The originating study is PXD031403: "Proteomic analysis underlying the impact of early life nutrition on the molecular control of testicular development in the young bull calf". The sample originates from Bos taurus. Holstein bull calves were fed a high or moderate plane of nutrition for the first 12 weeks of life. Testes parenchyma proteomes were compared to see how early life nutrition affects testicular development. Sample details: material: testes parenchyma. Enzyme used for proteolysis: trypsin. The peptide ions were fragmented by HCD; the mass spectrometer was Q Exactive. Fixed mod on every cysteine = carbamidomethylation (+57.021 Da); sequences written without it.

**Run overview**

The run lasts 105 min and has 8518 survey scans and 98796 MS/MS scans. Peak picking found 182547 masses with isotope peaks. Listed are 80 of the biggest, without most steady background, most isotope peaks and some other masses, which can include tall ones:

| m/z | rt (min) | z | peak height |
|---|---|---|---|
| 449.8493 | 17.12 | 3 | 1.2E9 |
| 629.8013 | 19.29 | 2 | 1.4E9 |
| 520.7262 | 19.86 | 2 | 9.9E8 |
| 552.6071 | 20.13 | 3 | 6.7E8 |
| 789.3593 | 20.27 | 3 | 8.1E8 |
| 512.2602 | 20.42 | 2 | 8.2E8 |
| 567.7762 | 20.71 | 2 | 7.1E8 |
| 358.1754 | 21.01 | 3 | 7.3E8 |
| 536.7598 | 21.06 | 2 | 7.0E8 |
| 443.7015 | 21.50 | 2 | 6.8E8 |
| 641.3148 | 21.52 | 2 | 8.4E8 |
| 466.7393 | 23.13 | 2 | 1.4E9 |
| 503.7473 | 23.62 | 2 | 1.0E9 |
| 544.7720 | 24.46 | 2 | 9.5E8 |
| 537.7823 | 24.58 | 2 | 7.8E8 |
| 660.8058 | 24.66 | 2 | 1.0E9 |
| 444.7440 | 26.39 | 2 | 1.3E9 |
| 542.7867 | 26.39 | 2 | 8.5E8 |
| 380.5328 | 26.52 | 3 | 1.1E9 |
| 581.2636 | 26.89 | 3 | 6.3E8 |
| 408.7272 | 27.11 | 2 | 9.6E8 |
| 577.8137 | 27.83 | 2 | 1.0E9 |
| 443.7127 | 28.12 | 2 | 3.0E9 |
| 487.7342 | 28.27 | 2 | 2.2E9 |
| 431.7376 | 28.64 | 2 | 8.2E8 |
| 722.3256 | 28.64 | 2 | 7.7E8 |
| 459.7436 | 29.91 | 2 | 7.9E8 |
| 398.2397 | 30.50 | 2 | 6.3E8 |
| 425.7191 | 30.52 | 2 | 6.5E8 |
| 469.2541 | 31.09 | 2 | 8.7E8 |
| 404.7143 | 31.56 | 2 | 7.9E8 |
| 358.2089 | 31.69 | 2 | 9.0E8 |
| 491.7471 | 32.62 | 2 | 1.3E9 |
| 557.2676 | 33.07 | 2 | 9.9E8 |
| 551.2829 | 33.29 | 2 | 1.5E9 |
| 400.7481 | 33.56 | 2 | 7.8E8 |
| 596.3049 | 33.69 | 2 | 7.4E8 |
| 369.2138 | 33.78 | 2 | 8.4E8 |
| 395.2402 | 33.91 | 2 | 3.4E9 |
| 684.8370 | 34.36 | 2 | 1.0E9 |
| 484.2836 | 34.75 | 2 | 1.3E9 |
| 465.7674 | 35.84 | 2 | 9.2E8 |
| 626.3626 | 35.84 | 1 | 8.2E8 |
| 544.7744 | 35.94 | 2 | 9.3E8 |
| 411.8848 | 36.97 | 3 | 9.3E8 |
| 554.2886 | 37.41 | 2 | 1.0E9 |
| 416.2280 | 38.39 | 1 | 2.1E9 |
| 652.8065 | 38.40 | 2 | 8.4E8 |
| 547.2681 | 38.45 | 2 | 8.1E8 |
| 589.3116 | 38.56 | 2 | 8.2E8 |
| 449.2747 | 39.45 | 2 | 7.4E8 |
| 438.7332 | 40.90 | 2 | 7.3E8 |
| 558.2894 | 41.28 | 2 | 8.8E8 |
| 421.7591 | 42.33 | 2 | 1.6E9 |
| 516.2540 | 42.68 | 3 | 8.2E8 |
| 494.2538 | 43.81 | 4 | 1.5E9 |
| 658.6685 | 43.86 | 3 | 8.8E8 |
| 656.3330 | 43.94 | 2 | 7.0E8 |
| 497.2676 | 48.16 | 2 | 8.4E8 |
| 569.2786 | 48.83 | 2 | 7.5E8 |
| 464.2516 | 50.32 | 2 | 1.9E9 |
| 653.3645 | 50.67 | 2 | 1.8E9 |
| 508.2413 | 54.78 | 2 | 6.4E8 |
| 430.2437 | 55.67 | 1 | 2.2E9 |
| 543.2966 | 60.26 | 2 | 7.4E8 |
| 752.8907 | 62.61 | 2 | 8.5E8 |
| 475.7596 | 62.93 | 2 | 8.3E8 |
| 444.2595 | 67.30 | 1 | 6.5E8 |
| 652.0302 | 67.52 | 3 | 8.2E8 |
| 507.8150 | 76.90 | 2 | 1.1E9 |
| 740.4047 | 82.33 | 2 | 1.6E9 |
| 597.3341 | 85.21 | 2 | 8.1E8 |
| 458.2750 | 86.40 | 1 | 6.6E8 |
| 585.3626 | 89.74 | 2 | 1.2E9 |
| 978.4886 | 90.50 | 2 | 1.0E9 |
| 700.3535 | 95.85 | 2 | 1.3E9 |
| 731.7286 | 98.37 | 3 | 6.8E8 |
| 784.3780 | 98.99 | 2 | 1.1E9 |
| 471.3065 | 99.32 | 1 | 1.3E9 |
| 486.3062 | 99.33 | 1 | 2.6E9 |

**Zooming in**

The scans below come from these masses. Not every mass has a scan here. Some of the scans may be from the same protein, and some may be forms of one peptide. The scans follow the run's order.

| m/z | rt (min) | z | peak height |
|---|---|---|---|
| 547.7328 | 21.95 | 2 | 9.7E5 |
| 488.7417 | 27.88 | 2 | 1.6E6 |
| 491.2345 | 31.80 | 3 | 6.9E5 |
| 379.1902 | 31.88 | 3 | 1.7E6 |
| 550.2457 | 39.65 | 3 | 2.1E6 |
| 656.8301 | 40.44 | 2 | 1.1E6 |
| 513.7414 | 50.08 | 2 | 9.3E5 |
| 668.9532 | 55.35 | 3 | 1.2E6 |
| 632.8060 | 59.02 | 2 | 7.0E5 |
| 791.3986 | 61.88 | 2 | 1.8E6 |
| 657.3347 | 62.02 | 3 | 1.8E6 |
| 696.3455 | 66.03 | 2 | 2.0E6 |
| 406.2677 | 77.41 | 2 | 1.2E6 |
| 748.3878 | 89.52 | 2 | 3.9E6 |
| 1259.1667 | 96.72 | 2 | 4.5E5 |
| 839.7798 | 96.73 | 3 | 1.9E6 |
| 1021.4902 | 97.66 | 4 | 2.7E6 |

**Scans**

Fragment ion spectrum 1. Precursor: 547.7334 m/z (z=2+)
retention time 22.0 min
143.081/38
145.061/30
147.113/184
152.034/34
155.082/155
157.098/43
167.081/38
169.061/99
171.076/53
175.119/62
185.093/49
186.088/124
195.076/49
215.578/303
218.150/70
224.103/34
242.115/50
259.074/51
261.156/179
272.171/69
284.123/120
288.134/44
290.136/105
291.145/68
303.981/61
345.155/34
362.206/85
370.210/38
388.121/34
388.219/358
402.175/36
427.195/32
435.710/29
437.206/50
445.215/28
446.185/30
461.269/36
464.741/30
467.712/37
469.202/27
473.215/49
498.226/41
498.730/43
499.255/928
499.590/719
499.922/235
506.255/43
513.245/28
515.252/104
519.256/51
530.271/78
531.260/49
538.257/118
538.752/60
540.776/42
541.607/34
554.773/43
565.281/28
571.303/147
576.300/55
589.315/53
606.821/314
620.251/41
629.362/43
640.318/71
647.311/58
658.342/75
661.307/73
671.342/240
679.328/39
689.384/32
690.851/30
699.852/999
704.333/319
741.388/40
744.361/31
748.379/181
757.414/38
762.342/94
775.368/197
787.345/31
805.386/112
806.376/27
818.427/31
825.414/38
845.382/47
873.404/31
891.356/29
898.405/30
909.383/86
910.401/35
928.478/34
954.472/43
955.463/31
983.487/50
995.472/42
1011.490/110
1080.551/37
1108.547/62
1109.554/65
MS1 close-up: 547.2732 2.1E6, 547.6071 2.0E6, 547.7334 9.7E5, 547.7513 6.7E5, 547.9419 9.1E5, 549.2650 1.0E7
Marked peaks: y3 +PSS 290.136; y4 +H 427.195; y6 +SF 661.307; y7 +T 762.342; y8 +M(ox) 909.383; b2 +GQ 186.088; y8-CH4SO 845.382; y8-H2O 891.356; y8-H2O²⁺ 446.185; b2-NH3 169.061
Sequence: GQM(ox)TSFHPSS
Reliability: probable
Other possibilities: none close

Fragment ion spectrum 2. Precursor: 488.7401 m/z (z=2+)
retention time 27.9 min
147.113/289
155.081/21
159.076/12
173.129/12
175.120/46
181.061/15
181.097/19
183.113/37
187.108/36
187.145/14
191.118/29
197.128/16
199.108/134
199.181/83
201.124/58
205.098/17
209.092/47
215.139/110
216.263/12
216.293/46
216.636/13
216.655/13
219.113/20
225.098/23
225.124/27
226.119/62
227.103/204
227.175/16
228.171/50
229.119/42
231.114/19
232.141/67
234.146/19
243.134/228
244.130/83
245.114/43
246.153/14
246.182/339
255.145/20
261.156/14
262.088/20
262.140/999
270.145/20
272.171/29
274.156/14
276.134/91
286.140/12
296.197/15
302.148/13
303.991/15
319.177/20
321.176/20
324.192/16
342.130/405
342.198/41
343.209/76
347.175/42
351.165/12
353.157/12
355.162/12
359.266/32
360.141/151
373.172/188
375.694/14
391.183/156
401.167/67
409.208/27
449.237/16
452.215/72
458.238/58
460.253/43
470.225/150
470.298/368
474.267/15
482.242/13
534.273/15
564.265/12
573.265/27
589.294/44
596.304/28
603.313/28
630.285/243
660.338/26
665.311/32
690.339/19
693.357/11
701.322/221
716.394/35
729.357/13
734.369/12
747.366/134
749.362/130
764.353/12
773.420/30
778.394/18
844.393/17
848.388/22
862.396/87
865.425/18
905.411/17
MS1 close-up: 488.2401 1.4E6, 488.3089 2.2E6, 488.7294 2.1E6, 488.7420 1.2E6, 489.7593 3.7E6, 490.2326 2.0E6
Marked peaks: y1 +K 147.113; y2 +S 234.146; y3 +S 321.176; y4 +Q 449.237; y4²⁺ 225.124; y5 +F 596.304; y6 +P 693.357; y7²⁺ +G 375.694; b2 +EP 227.103; b2-H2O 209.092; a2 199.108
Sequence: EPGPFQSSK
Reliability: probable
Other possibilities: none close

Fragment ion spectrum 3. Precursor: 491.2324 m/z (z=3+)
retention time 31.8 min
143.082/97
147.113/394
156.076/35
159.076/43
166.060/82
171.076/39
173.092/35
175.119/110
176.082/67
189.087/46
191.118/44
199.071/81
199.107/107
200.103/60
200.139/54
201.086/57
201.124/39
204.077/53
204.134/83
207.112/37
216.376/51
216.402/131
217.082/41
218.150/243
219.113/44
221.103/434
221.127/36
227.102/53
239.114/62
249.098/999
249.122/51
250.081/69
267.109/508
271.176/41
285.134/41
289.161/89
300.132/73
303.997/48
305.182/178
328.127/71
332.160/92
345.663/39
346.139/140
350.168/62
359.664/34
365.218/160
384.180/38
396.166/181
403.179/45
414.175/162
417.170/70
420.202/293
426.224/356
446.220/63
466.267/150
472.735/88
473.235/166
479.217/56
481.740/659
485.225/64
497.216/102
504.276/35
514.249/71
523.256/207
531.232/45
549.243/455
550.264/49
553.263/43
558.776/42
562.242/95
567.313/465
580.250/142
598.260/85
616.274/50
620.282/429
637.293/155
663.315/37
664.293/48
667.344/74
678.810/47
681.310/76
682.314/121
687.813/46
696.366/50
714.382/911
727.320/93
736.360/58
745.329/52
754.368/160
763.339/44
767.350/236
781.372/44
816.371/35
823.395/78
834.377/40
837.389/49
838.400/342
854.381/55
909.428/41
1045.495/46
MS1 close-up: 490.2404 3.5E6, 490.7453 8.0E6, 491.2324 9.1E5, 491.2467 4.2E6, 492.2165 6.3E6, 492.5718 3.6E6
Marked peaks: y1 +R 175.119; y4 +ESL 504.276; y5 +Y 667.344; y6 +S 754.368; y7²⁺ +H 446.220; y9 +PG 1045.495; y9²⁺ 523.256; y10²⁺ +A 558.776; y12²⁺ +EE 687.813; b2 +PE 227.102; b7²⁺ 359.664; b8²⁺ +S 403.179; y2-NH3 271.176; y6-H2O 736.360; y9-H2O²⁺ 514.249; y10-NH3²⁺ 550.264; y12-H2O²⁺ 678.810; a2 199.107; precursor-H2O³⁺ 485.225
Sequence: PEEAPGHSYESLR
Reliability: probable
Other possibilities: none close

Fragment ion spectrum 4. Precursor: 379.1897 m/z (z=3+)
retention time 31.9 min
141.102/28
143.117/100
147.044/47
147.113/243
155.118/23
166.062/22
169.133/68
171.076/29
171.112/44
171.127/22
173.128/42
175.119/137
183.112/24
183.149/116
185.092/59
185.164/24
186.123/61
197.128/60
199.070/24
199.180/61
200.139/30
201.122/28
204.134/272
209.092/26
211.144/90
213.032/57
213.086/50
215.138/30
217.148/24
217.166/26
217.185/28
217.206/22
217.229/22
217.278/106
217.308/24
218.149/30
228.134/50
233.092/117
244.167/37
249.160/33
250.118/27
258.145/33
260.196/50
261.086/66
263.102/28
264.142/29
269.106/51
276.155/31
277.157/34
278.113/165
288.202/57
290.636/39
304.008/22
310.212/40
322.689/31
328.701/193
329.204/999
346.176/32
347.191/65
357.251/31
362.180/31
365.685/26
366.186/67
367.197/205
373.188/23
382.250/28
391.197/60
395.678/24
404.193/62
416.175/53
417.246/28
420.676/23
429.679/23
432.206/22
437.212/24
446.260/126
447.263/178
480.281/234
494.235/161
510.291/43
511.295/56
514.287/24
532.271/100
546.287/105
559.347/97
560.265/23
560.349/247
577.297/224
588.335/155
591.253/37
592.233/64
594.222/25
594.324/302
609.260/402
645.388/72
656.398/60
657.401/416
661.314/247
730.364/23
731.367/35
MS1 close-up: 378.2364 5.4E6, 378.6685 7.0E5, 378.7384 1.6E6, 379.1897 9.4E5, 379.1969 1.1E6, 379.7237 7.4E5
Marked peaks: y1 +K 147.113; y2 +L 260.196; y4 +YS 510.291; y6²⁺ +CH 404.193; y6-NH3²⁺ 395.678; b2-NH3 199.070; b7-H2O²⁺ 429.679; precursor-H2O³⁺ 373.188
Sequence: QSLCHYSLK
Reliability: probable
Other possibilities: none close

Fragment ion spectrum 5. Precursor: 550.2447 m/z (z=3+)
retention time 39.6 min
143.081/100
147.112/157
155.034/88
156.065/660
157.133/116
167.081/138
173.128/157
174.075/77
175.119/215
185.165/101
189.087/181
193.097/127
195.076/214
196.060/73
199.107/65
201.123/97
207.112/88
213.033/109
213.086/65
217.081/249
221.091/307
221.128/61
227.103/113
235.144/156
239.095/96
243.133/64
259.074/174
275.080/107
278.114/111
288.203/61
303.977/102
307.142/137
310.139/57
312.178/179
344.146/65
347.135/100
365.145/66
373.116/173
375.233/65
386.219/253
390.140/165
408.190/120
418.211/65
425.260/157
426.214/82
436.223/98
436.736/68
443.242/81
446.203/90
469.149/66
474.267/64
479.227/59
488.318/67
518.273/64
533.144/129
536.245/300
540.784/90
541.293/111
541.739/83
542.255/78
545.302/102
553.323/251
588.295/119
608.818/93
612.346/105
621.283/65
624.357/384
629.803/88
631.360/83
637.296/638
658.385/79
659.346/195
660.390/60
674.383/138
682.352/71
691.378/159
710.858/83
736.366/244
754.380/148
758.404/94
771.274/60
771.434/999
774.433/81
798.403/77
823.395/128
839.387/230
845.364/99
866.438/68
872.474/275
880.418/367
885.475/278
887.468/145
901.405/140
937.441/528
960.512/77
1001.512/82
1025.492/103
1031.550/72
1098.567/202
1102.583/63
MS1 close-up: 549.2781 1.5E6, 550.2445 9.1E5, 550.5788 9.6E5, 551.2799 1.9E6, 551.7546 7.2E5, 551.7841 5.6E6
Marked peaks: y1 +R 175.119; y2 +H 312.178; y3 +I 425.260; y4 +Q 553.323; y5 +A 624.357; y6 +F 771.434; y6²⁺ 386.219; y7 +T 872.474; y7²⁺ 436.736; y8 +E 1001.512; y9 +P 1098.567; y10²⁺ +C 629.803; y9-H2O²⁺ 540.784; y10-NH3²⁺ 621.283; b2-CH4SO 213.086; b2-H2O 259.074; b3-H2O 373.116; b4-H2O 533.144
Sequence: EM(ox)NCPETFAQIHR
Reliability: secure
Other possibilities: none close

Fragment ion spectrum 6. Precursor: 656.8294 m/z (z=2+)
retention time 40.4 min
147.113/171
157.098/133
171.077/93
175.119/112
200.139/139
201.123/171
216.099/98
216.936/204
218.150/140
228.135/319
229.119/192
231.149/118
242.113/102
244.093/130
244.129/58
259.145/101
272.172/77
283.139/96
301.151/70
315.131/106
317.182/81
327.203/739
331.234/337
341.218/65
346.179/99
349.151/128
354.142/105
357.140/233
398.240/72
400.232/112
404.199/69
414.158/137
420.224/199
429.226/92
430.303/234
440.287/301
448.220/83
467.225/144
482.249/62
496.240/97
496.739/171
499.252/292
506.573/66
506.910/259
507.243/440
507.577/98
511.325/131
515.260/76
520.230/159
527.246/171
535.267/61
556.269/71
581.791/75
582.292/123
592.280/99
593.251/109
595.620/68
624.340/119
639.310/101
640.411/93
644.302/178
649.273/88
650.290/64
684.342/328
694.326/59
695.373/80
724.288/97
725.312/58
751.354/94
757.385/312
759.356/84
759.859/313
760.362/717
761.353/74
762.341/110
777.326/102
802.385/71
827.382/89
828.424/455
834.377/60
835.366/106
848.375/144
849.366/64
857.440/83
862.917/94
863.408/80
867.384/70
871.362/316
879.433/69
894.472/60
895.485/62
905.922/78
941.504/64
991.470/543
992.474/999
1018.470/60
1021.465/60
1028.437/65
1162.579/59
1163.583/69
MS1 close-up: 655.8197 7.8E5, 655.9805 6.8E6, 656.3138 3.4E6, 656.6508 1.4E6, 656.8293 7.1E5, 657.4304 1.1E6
Marked peaks: y1 +R 175.119; y2 +P 272.172; y3 +Q 400.232; y4 +D 515.260; y5 +E 644.302; y6 +L 757.385; y7 +A 828.424; y8 +L 941.504; b6 556.269; b4-H2O 354.142; b5-H2O 467.225
Sequence: EGANLALEDQPR
Reliability: probable
Other possibilities: none close
Another precursor seems to contribute: NEAIQAAHDAVAQEGQCR [z=3] - b2 244.093; b3 315.131; y4 520.230; y5 649.273; y7 848.375; y9 1018.470; b10 1021.465

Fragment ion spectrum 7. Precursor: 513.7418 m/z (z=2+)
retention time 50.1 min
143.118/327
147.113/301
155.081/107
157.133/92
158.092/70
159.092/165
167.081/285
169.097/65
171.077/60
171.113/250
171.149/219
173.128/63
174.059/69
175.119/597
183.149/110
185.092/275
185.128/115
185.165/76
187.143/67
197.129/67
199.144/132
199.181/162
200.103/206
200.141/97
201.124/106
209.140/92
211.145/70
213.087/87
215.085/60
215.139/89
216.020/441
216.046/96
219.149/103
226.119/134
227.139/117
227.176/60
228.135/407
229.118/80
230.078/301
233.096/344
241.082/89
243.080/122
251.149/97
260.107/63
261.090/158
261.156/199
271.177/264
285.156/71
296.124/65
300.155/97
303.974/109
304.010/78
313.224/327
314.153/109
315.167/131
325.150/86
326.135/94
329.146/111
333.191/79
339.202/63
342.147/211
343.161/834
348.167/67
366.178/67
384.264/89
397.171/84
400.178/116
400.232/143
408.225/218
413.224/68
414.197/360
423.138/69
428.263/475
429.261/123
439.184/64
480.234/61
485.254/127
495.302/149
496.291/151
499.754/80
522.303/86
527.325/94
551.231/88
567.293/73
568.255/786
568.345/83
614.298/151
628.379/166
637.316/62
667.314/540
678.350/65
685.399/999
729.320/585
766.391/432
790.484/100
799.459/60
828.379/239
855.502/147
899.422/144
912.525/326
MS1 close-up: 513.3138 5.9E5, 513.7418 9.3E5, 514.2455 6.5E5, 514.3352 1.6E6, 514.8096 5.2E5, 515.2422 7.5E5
Marked peaks: y1 +K 147.113; y2 +N 261.156; y3 +F 408.225; y4 +C 568.255; y6 +VV 766.391; b2 +EM 261.090; y4-NH3 551.231; b2-H2O 243.080; b3-H2O 342.147; a2 233.096
Sequence: EMVVCFNK
Reliability: secure
Other possibilities: none close
Another precursor seems to contribute: GAAVDEYFR [z=2] - y1 175.119; b3 200.103; b5 414.197; y3 485.254; y4 614.298; y5 729.320; y7 899.422

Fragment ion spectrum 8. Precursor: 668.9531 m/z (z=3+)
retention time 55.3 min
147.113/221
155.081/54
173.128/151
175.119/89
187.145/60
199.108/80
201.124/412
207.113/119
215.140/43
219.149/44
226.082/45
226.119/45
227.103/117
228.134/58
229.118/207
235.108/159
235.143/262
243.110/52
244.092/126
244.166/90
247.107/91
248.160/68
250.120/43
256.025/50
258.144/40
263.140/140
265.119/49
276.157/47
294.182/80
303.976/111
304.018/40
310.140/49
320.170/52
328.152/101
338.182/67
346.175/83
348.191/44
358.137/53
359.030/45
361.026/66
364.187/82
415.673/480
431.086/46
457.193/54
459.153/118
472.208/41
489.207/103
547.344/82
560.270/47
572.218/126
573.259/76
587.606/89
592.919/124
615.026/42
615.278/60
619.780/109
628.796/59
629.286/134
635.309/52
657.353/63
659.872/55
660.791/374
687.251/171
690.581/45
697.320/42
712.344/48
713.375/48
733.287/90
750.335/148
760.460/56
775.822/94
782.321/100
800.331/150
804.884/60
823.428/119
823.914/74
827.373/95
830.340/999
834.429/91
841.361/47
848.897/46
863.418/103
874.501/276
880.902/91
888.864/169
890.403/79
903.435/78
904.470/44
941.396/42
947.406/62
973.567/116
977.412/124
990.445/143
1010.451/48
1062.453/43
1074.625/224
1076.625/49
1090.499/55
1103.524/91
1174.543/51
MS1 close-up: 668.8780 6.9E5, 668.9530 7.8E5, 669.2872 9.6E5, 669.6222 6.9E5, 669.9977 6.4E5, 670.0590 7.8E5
Marked peaks: y1 +R 175.119; y3 +CH 472.208; y4 +T 573.259; y5 +C 733.287; y6 +P 830.340; y6²⁺ 415.673; y7 +F 977.412; y7²⁺ 489.207; y8 +L 1090.499; y12²⁺ 775.822; y14²⁺ +PE 888.864; y14³⁺ 592.919; b2 +VE 229.118; b7 800.331; b7-H2O 782.321; a2 201.124; int PET-H2O 310.140; int PET 328.152; int EPET 457.193; int PETED 572.218; int PETEDD 687.251
Sequence: VEPETEDDLFPCTCHR
Reliability: secure
Other possibilities: none close
Another precursor seems to contribute: VYTVNNVSVITK [z=2] - y1 147.113; y2 248.160; b2 263.140; b3 364.187; y5 547.344; y7 760.460; y8 874.501; y9 973.567

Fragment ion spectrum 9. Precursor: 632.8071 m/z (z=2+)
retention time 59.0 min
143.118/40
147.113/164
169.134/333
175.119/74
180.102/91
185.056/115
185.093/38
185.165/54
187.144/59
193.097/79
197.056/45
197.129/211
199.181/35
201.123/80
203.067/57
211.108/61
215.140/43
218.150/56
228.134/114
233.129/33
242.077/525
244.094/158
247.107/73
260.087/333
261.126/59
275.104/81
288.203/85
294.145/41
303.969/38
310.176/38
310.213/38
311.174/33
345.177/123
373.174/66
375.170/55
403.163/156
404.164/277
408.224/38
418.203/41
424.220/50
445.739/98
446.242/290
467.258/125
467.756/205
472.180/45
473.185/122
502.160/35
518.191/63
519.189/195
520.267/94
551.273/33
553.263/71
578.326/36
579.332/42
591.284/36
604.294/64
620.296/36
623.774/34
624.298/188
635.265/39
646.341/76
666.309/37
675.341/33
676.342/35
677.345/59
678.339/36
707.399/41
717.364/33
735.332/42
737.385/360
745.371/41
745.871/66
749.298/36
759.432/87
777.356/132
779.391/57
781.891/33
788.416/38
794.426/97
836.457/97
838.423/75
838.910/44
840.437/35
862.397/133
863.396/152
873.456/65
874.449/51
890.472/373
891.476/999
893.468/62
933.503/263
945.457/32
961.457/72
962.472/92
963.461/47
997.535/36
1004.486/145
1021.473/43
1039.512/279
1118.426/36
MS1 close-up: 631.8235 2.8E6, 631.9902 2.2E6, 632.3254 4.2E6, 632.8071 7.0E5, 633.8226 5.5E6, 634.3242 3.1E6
Marked peaks: y1 +R 175.119; y6 777.356; y8 +NL 1004.486; b2 +LM(ox) 261.126; b3 +N 375.170; b8 961.457; b2-CH4SO 197.129; b3-CH4SO 311.174; a2 233.129; precursor-NH3²⁺ 624.298
Sequence: LM(ox)NLMQDVER
Reliability: probable
Other possibilities: none close
Another precursor seems to contribute: DSGLPSQGLNFK [z=2] - y1 147.113; b2 203.067; b3 260.087; b4 373.174; y3 408.224; y8 890.472

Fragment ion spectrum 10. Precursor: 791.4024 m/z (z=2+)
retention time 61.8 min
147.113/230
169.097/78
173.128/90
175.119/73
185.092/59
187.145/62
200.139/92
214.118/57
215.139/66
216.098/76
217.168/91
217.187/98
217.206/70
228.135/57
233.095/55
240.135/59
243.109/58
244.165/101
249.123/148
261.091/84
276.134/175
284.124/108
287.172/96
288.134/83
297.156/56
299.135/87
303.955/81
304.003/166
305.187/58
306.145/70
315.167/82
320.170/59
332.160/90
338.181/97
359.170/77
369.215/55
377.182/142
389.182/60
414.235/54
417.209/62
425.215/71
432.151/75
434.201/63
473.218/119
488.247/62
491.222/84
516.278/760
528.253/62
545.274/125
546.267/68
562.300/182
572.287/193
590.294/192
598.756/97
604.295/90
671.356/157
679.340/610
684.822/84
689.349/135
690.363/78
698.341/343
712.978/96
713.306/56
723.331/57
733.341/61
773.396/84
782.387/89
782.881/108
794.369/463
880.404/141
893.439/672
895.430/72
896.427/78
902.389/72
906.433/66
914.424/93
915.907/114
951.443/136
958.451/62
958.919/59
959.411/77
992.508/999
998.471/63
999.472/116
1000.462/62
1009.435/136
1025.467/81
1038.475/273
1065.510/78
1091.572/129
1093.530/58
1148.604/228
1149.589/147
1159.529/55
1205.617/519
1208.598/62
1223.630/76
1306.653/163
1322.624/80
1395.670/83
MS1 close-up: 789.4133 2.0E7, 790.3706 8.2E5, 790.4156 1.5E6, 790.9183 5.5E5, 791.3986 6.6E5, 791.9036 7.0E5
Marked peaks: y1 +K 147.113; y3 +SA 305.187; y5 +PN 516.278; y6 +Y 679.340; y7 +D 794.369; y8 +V 893.439; y9 +V 992.508; y10 +V 1091.572; y11 +G 1148.604; y12 +G 1205.617; y13 +T 1306.653; b3 +AGF 276.134; b4 +T 377.182; b5 +G 434.201; b6 +G 491.222; b7 +V 590.294; y2-H2O 200.139; y3-H2O 287.172; y9-NH3²⁺ 488.247; b4-H2O 359.170; b6-H2O 473.218; b7-H2O 572.287; b8-H2O 671.356; a7 562.300; precursor-H2O²⁺ 782.387; precursor-NH3²⁺ 782.881; int GGV 214.118; int TGG 216.098; int FT 249.123; int GFT-H2O 288.134; int PNS 299.135; int GFT 306.145; int TGGV 315.167
Sequence: AGFTGGVVVDYPNSAK
Reliability: secure
Other possibilities: none close

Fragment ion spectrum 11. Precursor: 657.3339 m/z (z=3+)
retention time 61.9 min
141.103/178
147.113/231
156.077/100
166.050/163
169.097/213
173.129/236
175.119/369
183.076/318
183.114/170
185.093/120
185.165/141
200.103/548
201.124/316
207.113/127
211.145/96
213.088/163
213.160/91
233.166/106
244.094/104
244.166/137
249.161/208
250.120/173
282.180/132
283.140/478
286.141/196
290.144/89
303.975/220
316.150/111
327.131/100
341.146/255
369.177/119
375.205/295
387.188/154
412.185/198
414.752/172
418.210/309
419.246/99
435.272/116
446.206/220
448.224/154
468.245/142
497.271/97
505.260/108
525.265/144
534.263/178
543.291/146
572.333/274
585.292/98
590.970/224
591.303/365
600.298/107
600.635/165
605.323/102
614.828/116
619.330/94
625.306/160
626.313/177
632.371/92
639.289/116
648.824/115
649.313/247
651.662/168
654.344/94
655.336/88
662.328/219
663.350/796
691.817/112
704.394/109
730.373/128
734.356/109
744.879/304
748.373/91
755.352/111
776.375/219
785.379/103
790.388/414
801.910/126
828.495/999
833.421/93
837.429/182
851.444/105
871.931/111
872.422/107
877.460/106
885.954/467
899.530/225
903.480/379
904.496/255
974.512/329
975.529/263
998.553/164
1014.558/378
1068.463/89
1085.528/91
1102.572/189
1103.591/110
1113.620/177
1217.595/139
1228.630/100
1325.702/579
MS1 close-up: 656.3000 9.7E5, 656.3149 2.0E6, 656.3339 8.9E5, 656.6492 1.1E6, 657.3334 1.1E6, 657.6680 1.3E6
Marked peaks: y1 +R 175.119; y3 +FL 435.272; y4 +H 572.333; y8 998.553; y10 +TE 1228.630; y10²⁺ 614.828; y11 +P 1325.702; y11²⁺ 663.350; y12²⁺ +Y 744.879; y13²⁺ +N 801.910; y14²⁺ +A 837.429; y15²⁺ +P 885.954; y15³⁺ 590.970; b2 +AQ 200.103; y11-H2O²⁺ 654.344; b2-NH3 183.076; precursor-NH3³⁺ 651.662; int PAN 283.140; int PANY 446.206; y15³⁺+i 591.303
Sequence: AQPANYPTEGQQLHFLR
Reliability: secure
Other possibilities: none close
Another precursor seems to contribute: VTVDAPVSSVALR [z=2] - b2 201.124; y6 632.371; y8 828.495; y9 899.530; y10 1014.558; y11 1113.620

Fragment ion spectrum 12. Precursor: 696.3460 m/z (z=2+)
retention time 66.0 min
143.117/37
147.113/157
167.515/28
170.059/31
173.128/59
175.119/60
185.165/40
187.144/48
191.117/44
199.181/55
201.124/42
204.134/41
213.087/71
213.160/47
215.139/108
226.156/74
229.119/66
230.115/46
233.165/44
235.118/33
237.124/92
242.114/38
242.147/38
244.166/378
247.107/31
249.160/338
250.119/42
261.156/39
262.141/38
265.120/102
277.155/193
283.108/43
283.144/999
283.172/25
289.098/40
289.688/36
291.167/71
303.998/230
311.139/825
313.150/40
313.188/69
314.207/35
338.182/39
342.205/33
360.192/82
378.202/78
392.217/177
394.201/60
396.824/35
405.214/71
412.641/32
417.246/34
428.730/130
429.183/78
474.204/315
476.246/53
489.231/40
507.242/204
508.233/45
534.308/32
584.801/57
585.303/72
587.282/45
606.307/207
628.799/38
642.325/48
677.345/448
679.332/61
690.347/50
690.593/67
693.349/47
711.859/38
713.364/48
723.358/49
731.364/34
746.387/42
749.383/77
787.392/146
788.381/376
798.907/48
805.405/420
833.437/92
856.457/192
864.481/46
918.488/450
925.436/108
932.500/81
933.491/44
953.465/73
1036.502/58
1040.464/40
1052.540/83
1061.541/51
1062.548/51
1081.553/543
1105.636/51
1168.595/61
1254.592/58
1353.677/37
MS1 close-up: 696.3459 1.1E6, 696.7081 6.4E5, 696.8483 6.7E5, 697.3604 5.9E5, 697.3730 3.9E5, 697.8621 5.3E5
Marked peaks: y1 +K 147.113; y2 +G 204.134; y3 +S 291.167; y4 +T 392.217; y5 +D 507.242; y6 +V 606.307; y7 +A 677.345; y8 +Q 805.405; y9 +I 918.488; y10 +Y 1081.553; b2 +YF 311.139; b3 +Y 474.204; b4 +I 587.282; y5-H2O 489.231; y8-H2O 787.392; y8-NH3 788.381; y8-H2O²⁺ 394.201; a2 283.144; int YI-CO 249.160; int YI 277.155; int IQA 313.188; int YIQ 405.214
Sequence: YFYIQAVDTSGK
Reliability: secure
Other possibilities: none close

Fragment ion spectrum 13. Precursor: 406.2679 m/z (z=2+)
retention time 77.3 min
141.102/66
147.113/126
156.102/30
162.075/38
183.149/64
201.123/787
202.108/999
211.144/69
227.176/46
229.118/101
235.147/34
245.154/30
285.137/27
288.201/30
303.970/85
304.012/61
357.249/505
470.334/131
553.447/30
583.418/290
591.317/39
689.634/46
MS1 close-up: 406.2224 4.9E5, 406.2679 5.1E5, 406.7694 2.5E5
Marked peaks: y1 +K 147.113; y3 +PL 357.249; y4 +L 470.334; y5 +L 583.418; b2 +DI 229.118; a2 201.123; int LP-CO 183.149; int LP 211.144; int IL 227.176
Sequence: DILLPLK
Reliability: probable
Other possibilities: none close

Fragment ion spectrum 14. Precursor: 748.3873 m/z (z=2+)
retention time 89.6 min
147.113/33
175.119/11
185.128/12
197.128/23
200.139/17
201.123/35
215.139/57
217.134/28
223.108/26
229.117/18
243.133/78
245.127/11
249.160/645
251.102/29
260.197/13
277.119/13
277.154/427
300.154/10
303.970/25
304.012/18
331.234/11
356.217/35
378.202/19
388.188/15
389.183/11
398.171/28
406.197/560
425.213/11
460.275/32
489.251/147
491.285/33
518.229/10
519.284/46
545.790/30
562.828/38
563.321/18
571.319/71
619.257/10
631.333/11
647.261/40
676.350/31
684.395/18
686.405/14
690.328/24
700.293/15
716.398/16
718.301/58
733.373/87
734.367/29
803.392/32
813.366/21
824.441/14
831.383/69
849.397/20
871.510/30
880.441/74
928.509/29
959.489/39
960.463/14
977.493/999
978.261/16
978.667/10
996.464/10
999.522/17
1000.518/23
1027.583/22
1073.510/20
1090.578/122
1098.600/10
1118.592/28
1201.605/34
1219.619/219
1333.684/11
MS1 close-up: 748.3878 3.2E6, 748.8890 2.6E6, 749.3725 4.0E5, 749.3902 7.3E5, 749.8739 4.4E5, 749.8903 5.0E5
Marked peaks: y1 +K 147.113; y2 +L 260.197; y3 +A 331.234; y4 +E 460.275; y6 +SE 676.350; y7 +G 733.373; y8 +F 880.441; y9 +P 977.493; y9²⁺ 489.251; y10 +L 1090.578; y10²⁺ 545.790; y11 +E 1219.619; b2 +YI 277.154; b3 +E 406.197; b4 +L 519.284; y9-H2O 959.489; y9-NH3 960.463; y11-H2O 1201.605; b3-H2O 388.188; a2 249.160; a3 378.202; a4 491.285; int AL 185.128; int IE-CO 215.139; int PF-CO 217.134; int IE 243.133; int PF 245.127; int IEL 356.217; int PFGS 389.183
Sequence: YIELPFGSEEALK
Reliability: secure
Other possibilities: none close

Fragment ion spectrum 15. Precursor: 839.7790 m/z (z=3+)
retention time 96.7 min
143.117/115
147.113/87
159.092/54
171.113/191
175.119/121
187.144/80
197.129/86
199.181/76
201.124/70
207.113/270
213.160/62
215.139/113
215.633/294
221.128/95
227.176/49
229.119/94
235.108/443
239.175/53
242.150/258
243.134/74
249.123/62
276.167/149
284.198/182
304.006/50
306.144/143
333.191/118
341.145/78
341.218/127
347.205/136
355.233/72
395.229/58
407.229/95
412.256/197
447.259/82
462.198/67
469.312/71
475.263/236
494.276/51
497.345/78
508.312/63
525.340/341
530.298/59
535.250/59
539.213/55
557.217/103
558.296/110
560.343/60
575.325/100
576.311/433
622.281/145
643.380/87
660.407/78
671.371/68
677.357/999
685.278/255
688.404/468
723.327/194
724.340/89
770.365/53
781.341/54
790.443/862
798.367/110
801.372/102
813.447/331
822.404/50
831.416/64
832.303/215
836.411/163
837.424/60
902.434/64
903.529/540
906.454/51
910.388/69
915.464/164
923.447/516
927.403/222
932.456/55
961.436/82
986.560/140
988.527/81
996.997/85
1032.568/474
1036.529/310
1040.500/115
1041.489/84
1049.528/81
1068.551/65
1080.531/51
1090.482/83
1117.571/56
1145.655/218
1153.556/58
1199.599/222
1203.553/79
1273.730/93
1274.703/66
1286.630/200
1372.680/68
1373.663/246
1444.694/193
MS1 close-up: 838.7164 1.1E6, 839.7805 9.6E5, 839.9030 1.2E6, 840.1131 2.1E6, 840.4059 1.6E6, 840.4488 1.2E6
Marked peaks: y1 +R 175.119; y2 +T 276.167; y3 +A 347.205; y4 +Q 475.263; y5 +T 576.311; y6 +T 677.357; y7 +I 790.443; y8 +L 903.529; y9 +E 1032.568; y10 +L 1145.655; y16²⁺ 915.464; y17²⁺ +Y 996.997; y19²⁺ +QL 1117.571; b2 +AV 171.113; b3 +L 284.198; b4 +Q 412.256; b5 +L 525.340; b6 +Y 688.404; b12 1372.680; y5-H2O 558.296; y16-H2O²⁺ 906.454; b4-NH3 395.229; b5-NH3 508.312; b6-NH3 671.371; a2 143.117; a5 497.345; a6 660.407; int IT-CO 187.144; int IT-H2O 197.129; int LI-CO 199.181; int VL 213.160; int IT 215.139; int LI 227.176; int LQ 242.150; int LE 243.134; int PEN 341.145; int VLQ 341.218; int LQL 355.233; int PENSE 557.217; int PENSEQ 685.278
Sequence: AVLQLYPENSEQLELITTQATR
Reliability: secure
Other possibilities: none close
Another precursor seems to contribute: YAASSYLSLTSSDWK [z=2] - y1 147.113; b2 235.108; b3 306.144; y2 333.191; y4 535.250; y5 622.281; y6 723.327; y7 836.411; y8 923.447; y9 1036.529; y10 1199.599; y11 1286.630; y12 1373.663; y13 1444.694

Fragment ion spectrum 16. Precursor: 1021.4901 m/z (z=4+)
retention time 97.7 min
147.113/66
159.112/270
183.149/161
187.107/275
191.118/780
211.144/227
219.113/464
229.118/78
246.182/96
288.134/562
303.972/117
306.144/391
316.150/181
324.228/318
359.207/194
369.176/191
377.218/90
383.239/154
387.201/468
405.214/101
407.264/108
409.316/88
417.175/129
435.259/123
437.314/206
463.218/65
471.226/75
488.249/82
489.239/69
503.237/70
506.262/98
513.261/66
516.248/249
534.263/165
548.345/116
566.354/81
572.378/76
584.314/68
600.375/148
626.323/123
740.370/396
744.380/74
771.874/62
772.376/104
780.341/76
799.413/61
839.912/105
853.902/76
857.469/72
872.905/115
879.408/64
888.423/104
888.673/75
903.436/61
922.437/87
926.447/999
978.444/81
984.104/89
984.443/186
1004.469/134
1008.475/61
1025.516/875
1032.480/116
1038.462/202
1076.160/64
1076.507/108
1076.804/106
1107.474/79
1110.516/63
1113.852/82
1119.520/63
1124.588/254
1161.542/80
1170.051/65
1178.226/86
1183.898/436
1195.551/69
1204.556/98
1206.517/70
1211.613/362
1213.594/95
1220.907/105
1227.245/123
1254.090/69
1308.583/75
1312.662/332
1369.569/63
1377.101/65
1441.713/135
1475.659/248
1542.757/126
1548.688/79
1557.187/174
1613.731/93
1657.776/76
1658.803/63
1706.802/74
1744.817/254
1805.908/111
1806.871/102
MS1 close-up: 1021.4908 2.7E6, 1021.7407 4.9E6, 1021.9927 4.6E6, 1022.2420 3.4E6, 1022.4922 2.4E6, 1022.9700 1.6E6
Marked peaks: y1 +K 147.113; y2 +V 246.182; y3 +H 383.239; y5 +NE 626.323; y6 +N 740.370; y7 +W 926.447; y8 +V 1025.516; y8²⁺ 513.261; y9 +V 1124.588; y10 +S 1211.613; y11 +T 1312.662; y12 +E 1441.713; y13 +T 1542.757; y13²⁺ 771.874; y14 +D 1657.776; y15 +S 1744.817; y15²⁺ 872.905; y16²⁺ +V 922.437; y18²⁺ +GY 1032.480; y26²⁺ 1475.659; y26³⁺ 984.104; y27²⁺ +Y 1557.187; y27³⁺ 1038.462; y28²⁺ +I 1613.731; y28³⁺ 1076.160; y29³⁺ +L 1113.852; y31³⁺ +PL 1183.898; b2 +AF 219.113; b3 +S 306.144; b4 +V 405.214; b5 +E 534.263; b7 +PL 744.380; b8 +L 857.469; b21²⁺ 1170.051; b22²⁺ +S 1213.594; y8-NH3 1008.475; y27-NH3²⁺ 1548.688; b3-H2O 288.134; b4-H2O 387.201; b5-H2O 516.248; b22-H2O²⁺ 1204.556; a2 191.118; a4 377.218; a5 506.262; int SV-CO 159.112; int PL-CO 183.149; int SV 187.107; int PL 211.144; int VE 229.118; int SVE 316.150; int PLL 324.228; int PLLI 437.314; int FSVE 463.218; int PLLIY 600.375; y13²⁺+i 772.376; y26³⁺+i 984.443
Sequence: AFSVEPLLIYPTHYTGDDGYVSDTETSVVWNNEHVK
Reliability: secure
Other possibilities: none close

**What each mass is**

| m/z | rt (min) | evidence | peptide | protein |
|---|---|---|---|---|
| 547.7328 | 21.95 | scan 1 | GQM(ox)TSFHPSS | CHKB |
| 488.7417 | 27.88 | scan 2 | EPGPFQSSK | VPS36 |
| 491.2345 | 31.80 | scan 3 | PEEAPGHSYESLR | ECH1 |
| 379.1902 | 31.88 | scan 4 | QSLCHYSLK | POGLUT2 |
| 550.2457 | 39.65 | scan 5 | EM(ox)NCPETFAQIHR | POGLUT2 |
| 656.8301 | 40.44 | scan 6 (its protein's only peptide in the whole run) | EGANLALEDQPR | TRMT1 (rests on one peptide) |
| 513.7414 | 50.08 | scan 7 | EMVVCFNK | ECH1 |
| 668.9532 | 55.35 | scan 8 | VEPETEDDLFPCTCHR | POGLUT2 |
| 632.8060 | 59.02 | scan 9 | LM(ox)NLMQDVER | COLGALT1 |
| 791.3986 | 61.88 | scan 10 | AGFTGGVVVDYPNSAK | BUD23 |
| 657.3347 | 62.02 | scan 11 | AQPANYPTEGQQLHFLR | CHKB |
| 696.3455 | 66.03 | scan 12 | YFYIQAVDTSGK | POGLUT2 |
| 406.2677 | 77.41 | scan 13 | DILLPLK | UBE2J1 |
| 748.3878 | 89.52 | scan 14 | YIELPFGSEEALK | CTSS |
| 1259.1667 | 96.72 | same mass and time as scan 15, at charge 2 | AVLQLYPENSEQLELITTQATR | BUD23 |
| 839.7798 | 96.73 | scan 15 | AVLQLYPENSEQLELITTQATR | BUD23 |
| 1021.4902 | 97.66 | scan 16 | AFSVEPLLIYPTHYTGDDGYVSDTETSVVWNNEHVK | COLGALT1 |

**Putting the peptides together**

- Scans 1 and 11: 2 peptides of Ethanolamine kinase (CHKB, A0A3Q1MPV1). These scans cover residues 355-371 and 443-452 of its 452 residues.
- Scans 3 and 7: 2 peptides of Delta(3,5)-Delta(2,4)-dienoyl-CoA isomerase, mitochondrial (ECH1, A0A3Q1LZE5). These scans cover residues 111-123 and 152-159 of its 392 residues.
- Scans 4, 5, 8 and 12: 4 peptides of Protein O-glucosyltransferase 2 (POGLUT2, A0AAA9SME9). These scans cover residues 49-60, 150-162, 187-195 and 480-495 of its 550 residues.
- Scans 9 and 16: 2 peptides of Procollagen galactosyltransferase 1 (COLGALT1, A5PK45). These scans cover residues 449-458 and 549-584 of its 623 residues.
- Scans 10 and 15: 2 peptides of 18S rRNA (guanine-N(7))-methyltransferase (BUD23, Q58DP0). These scans cover residues 159-196 of its 281 residues.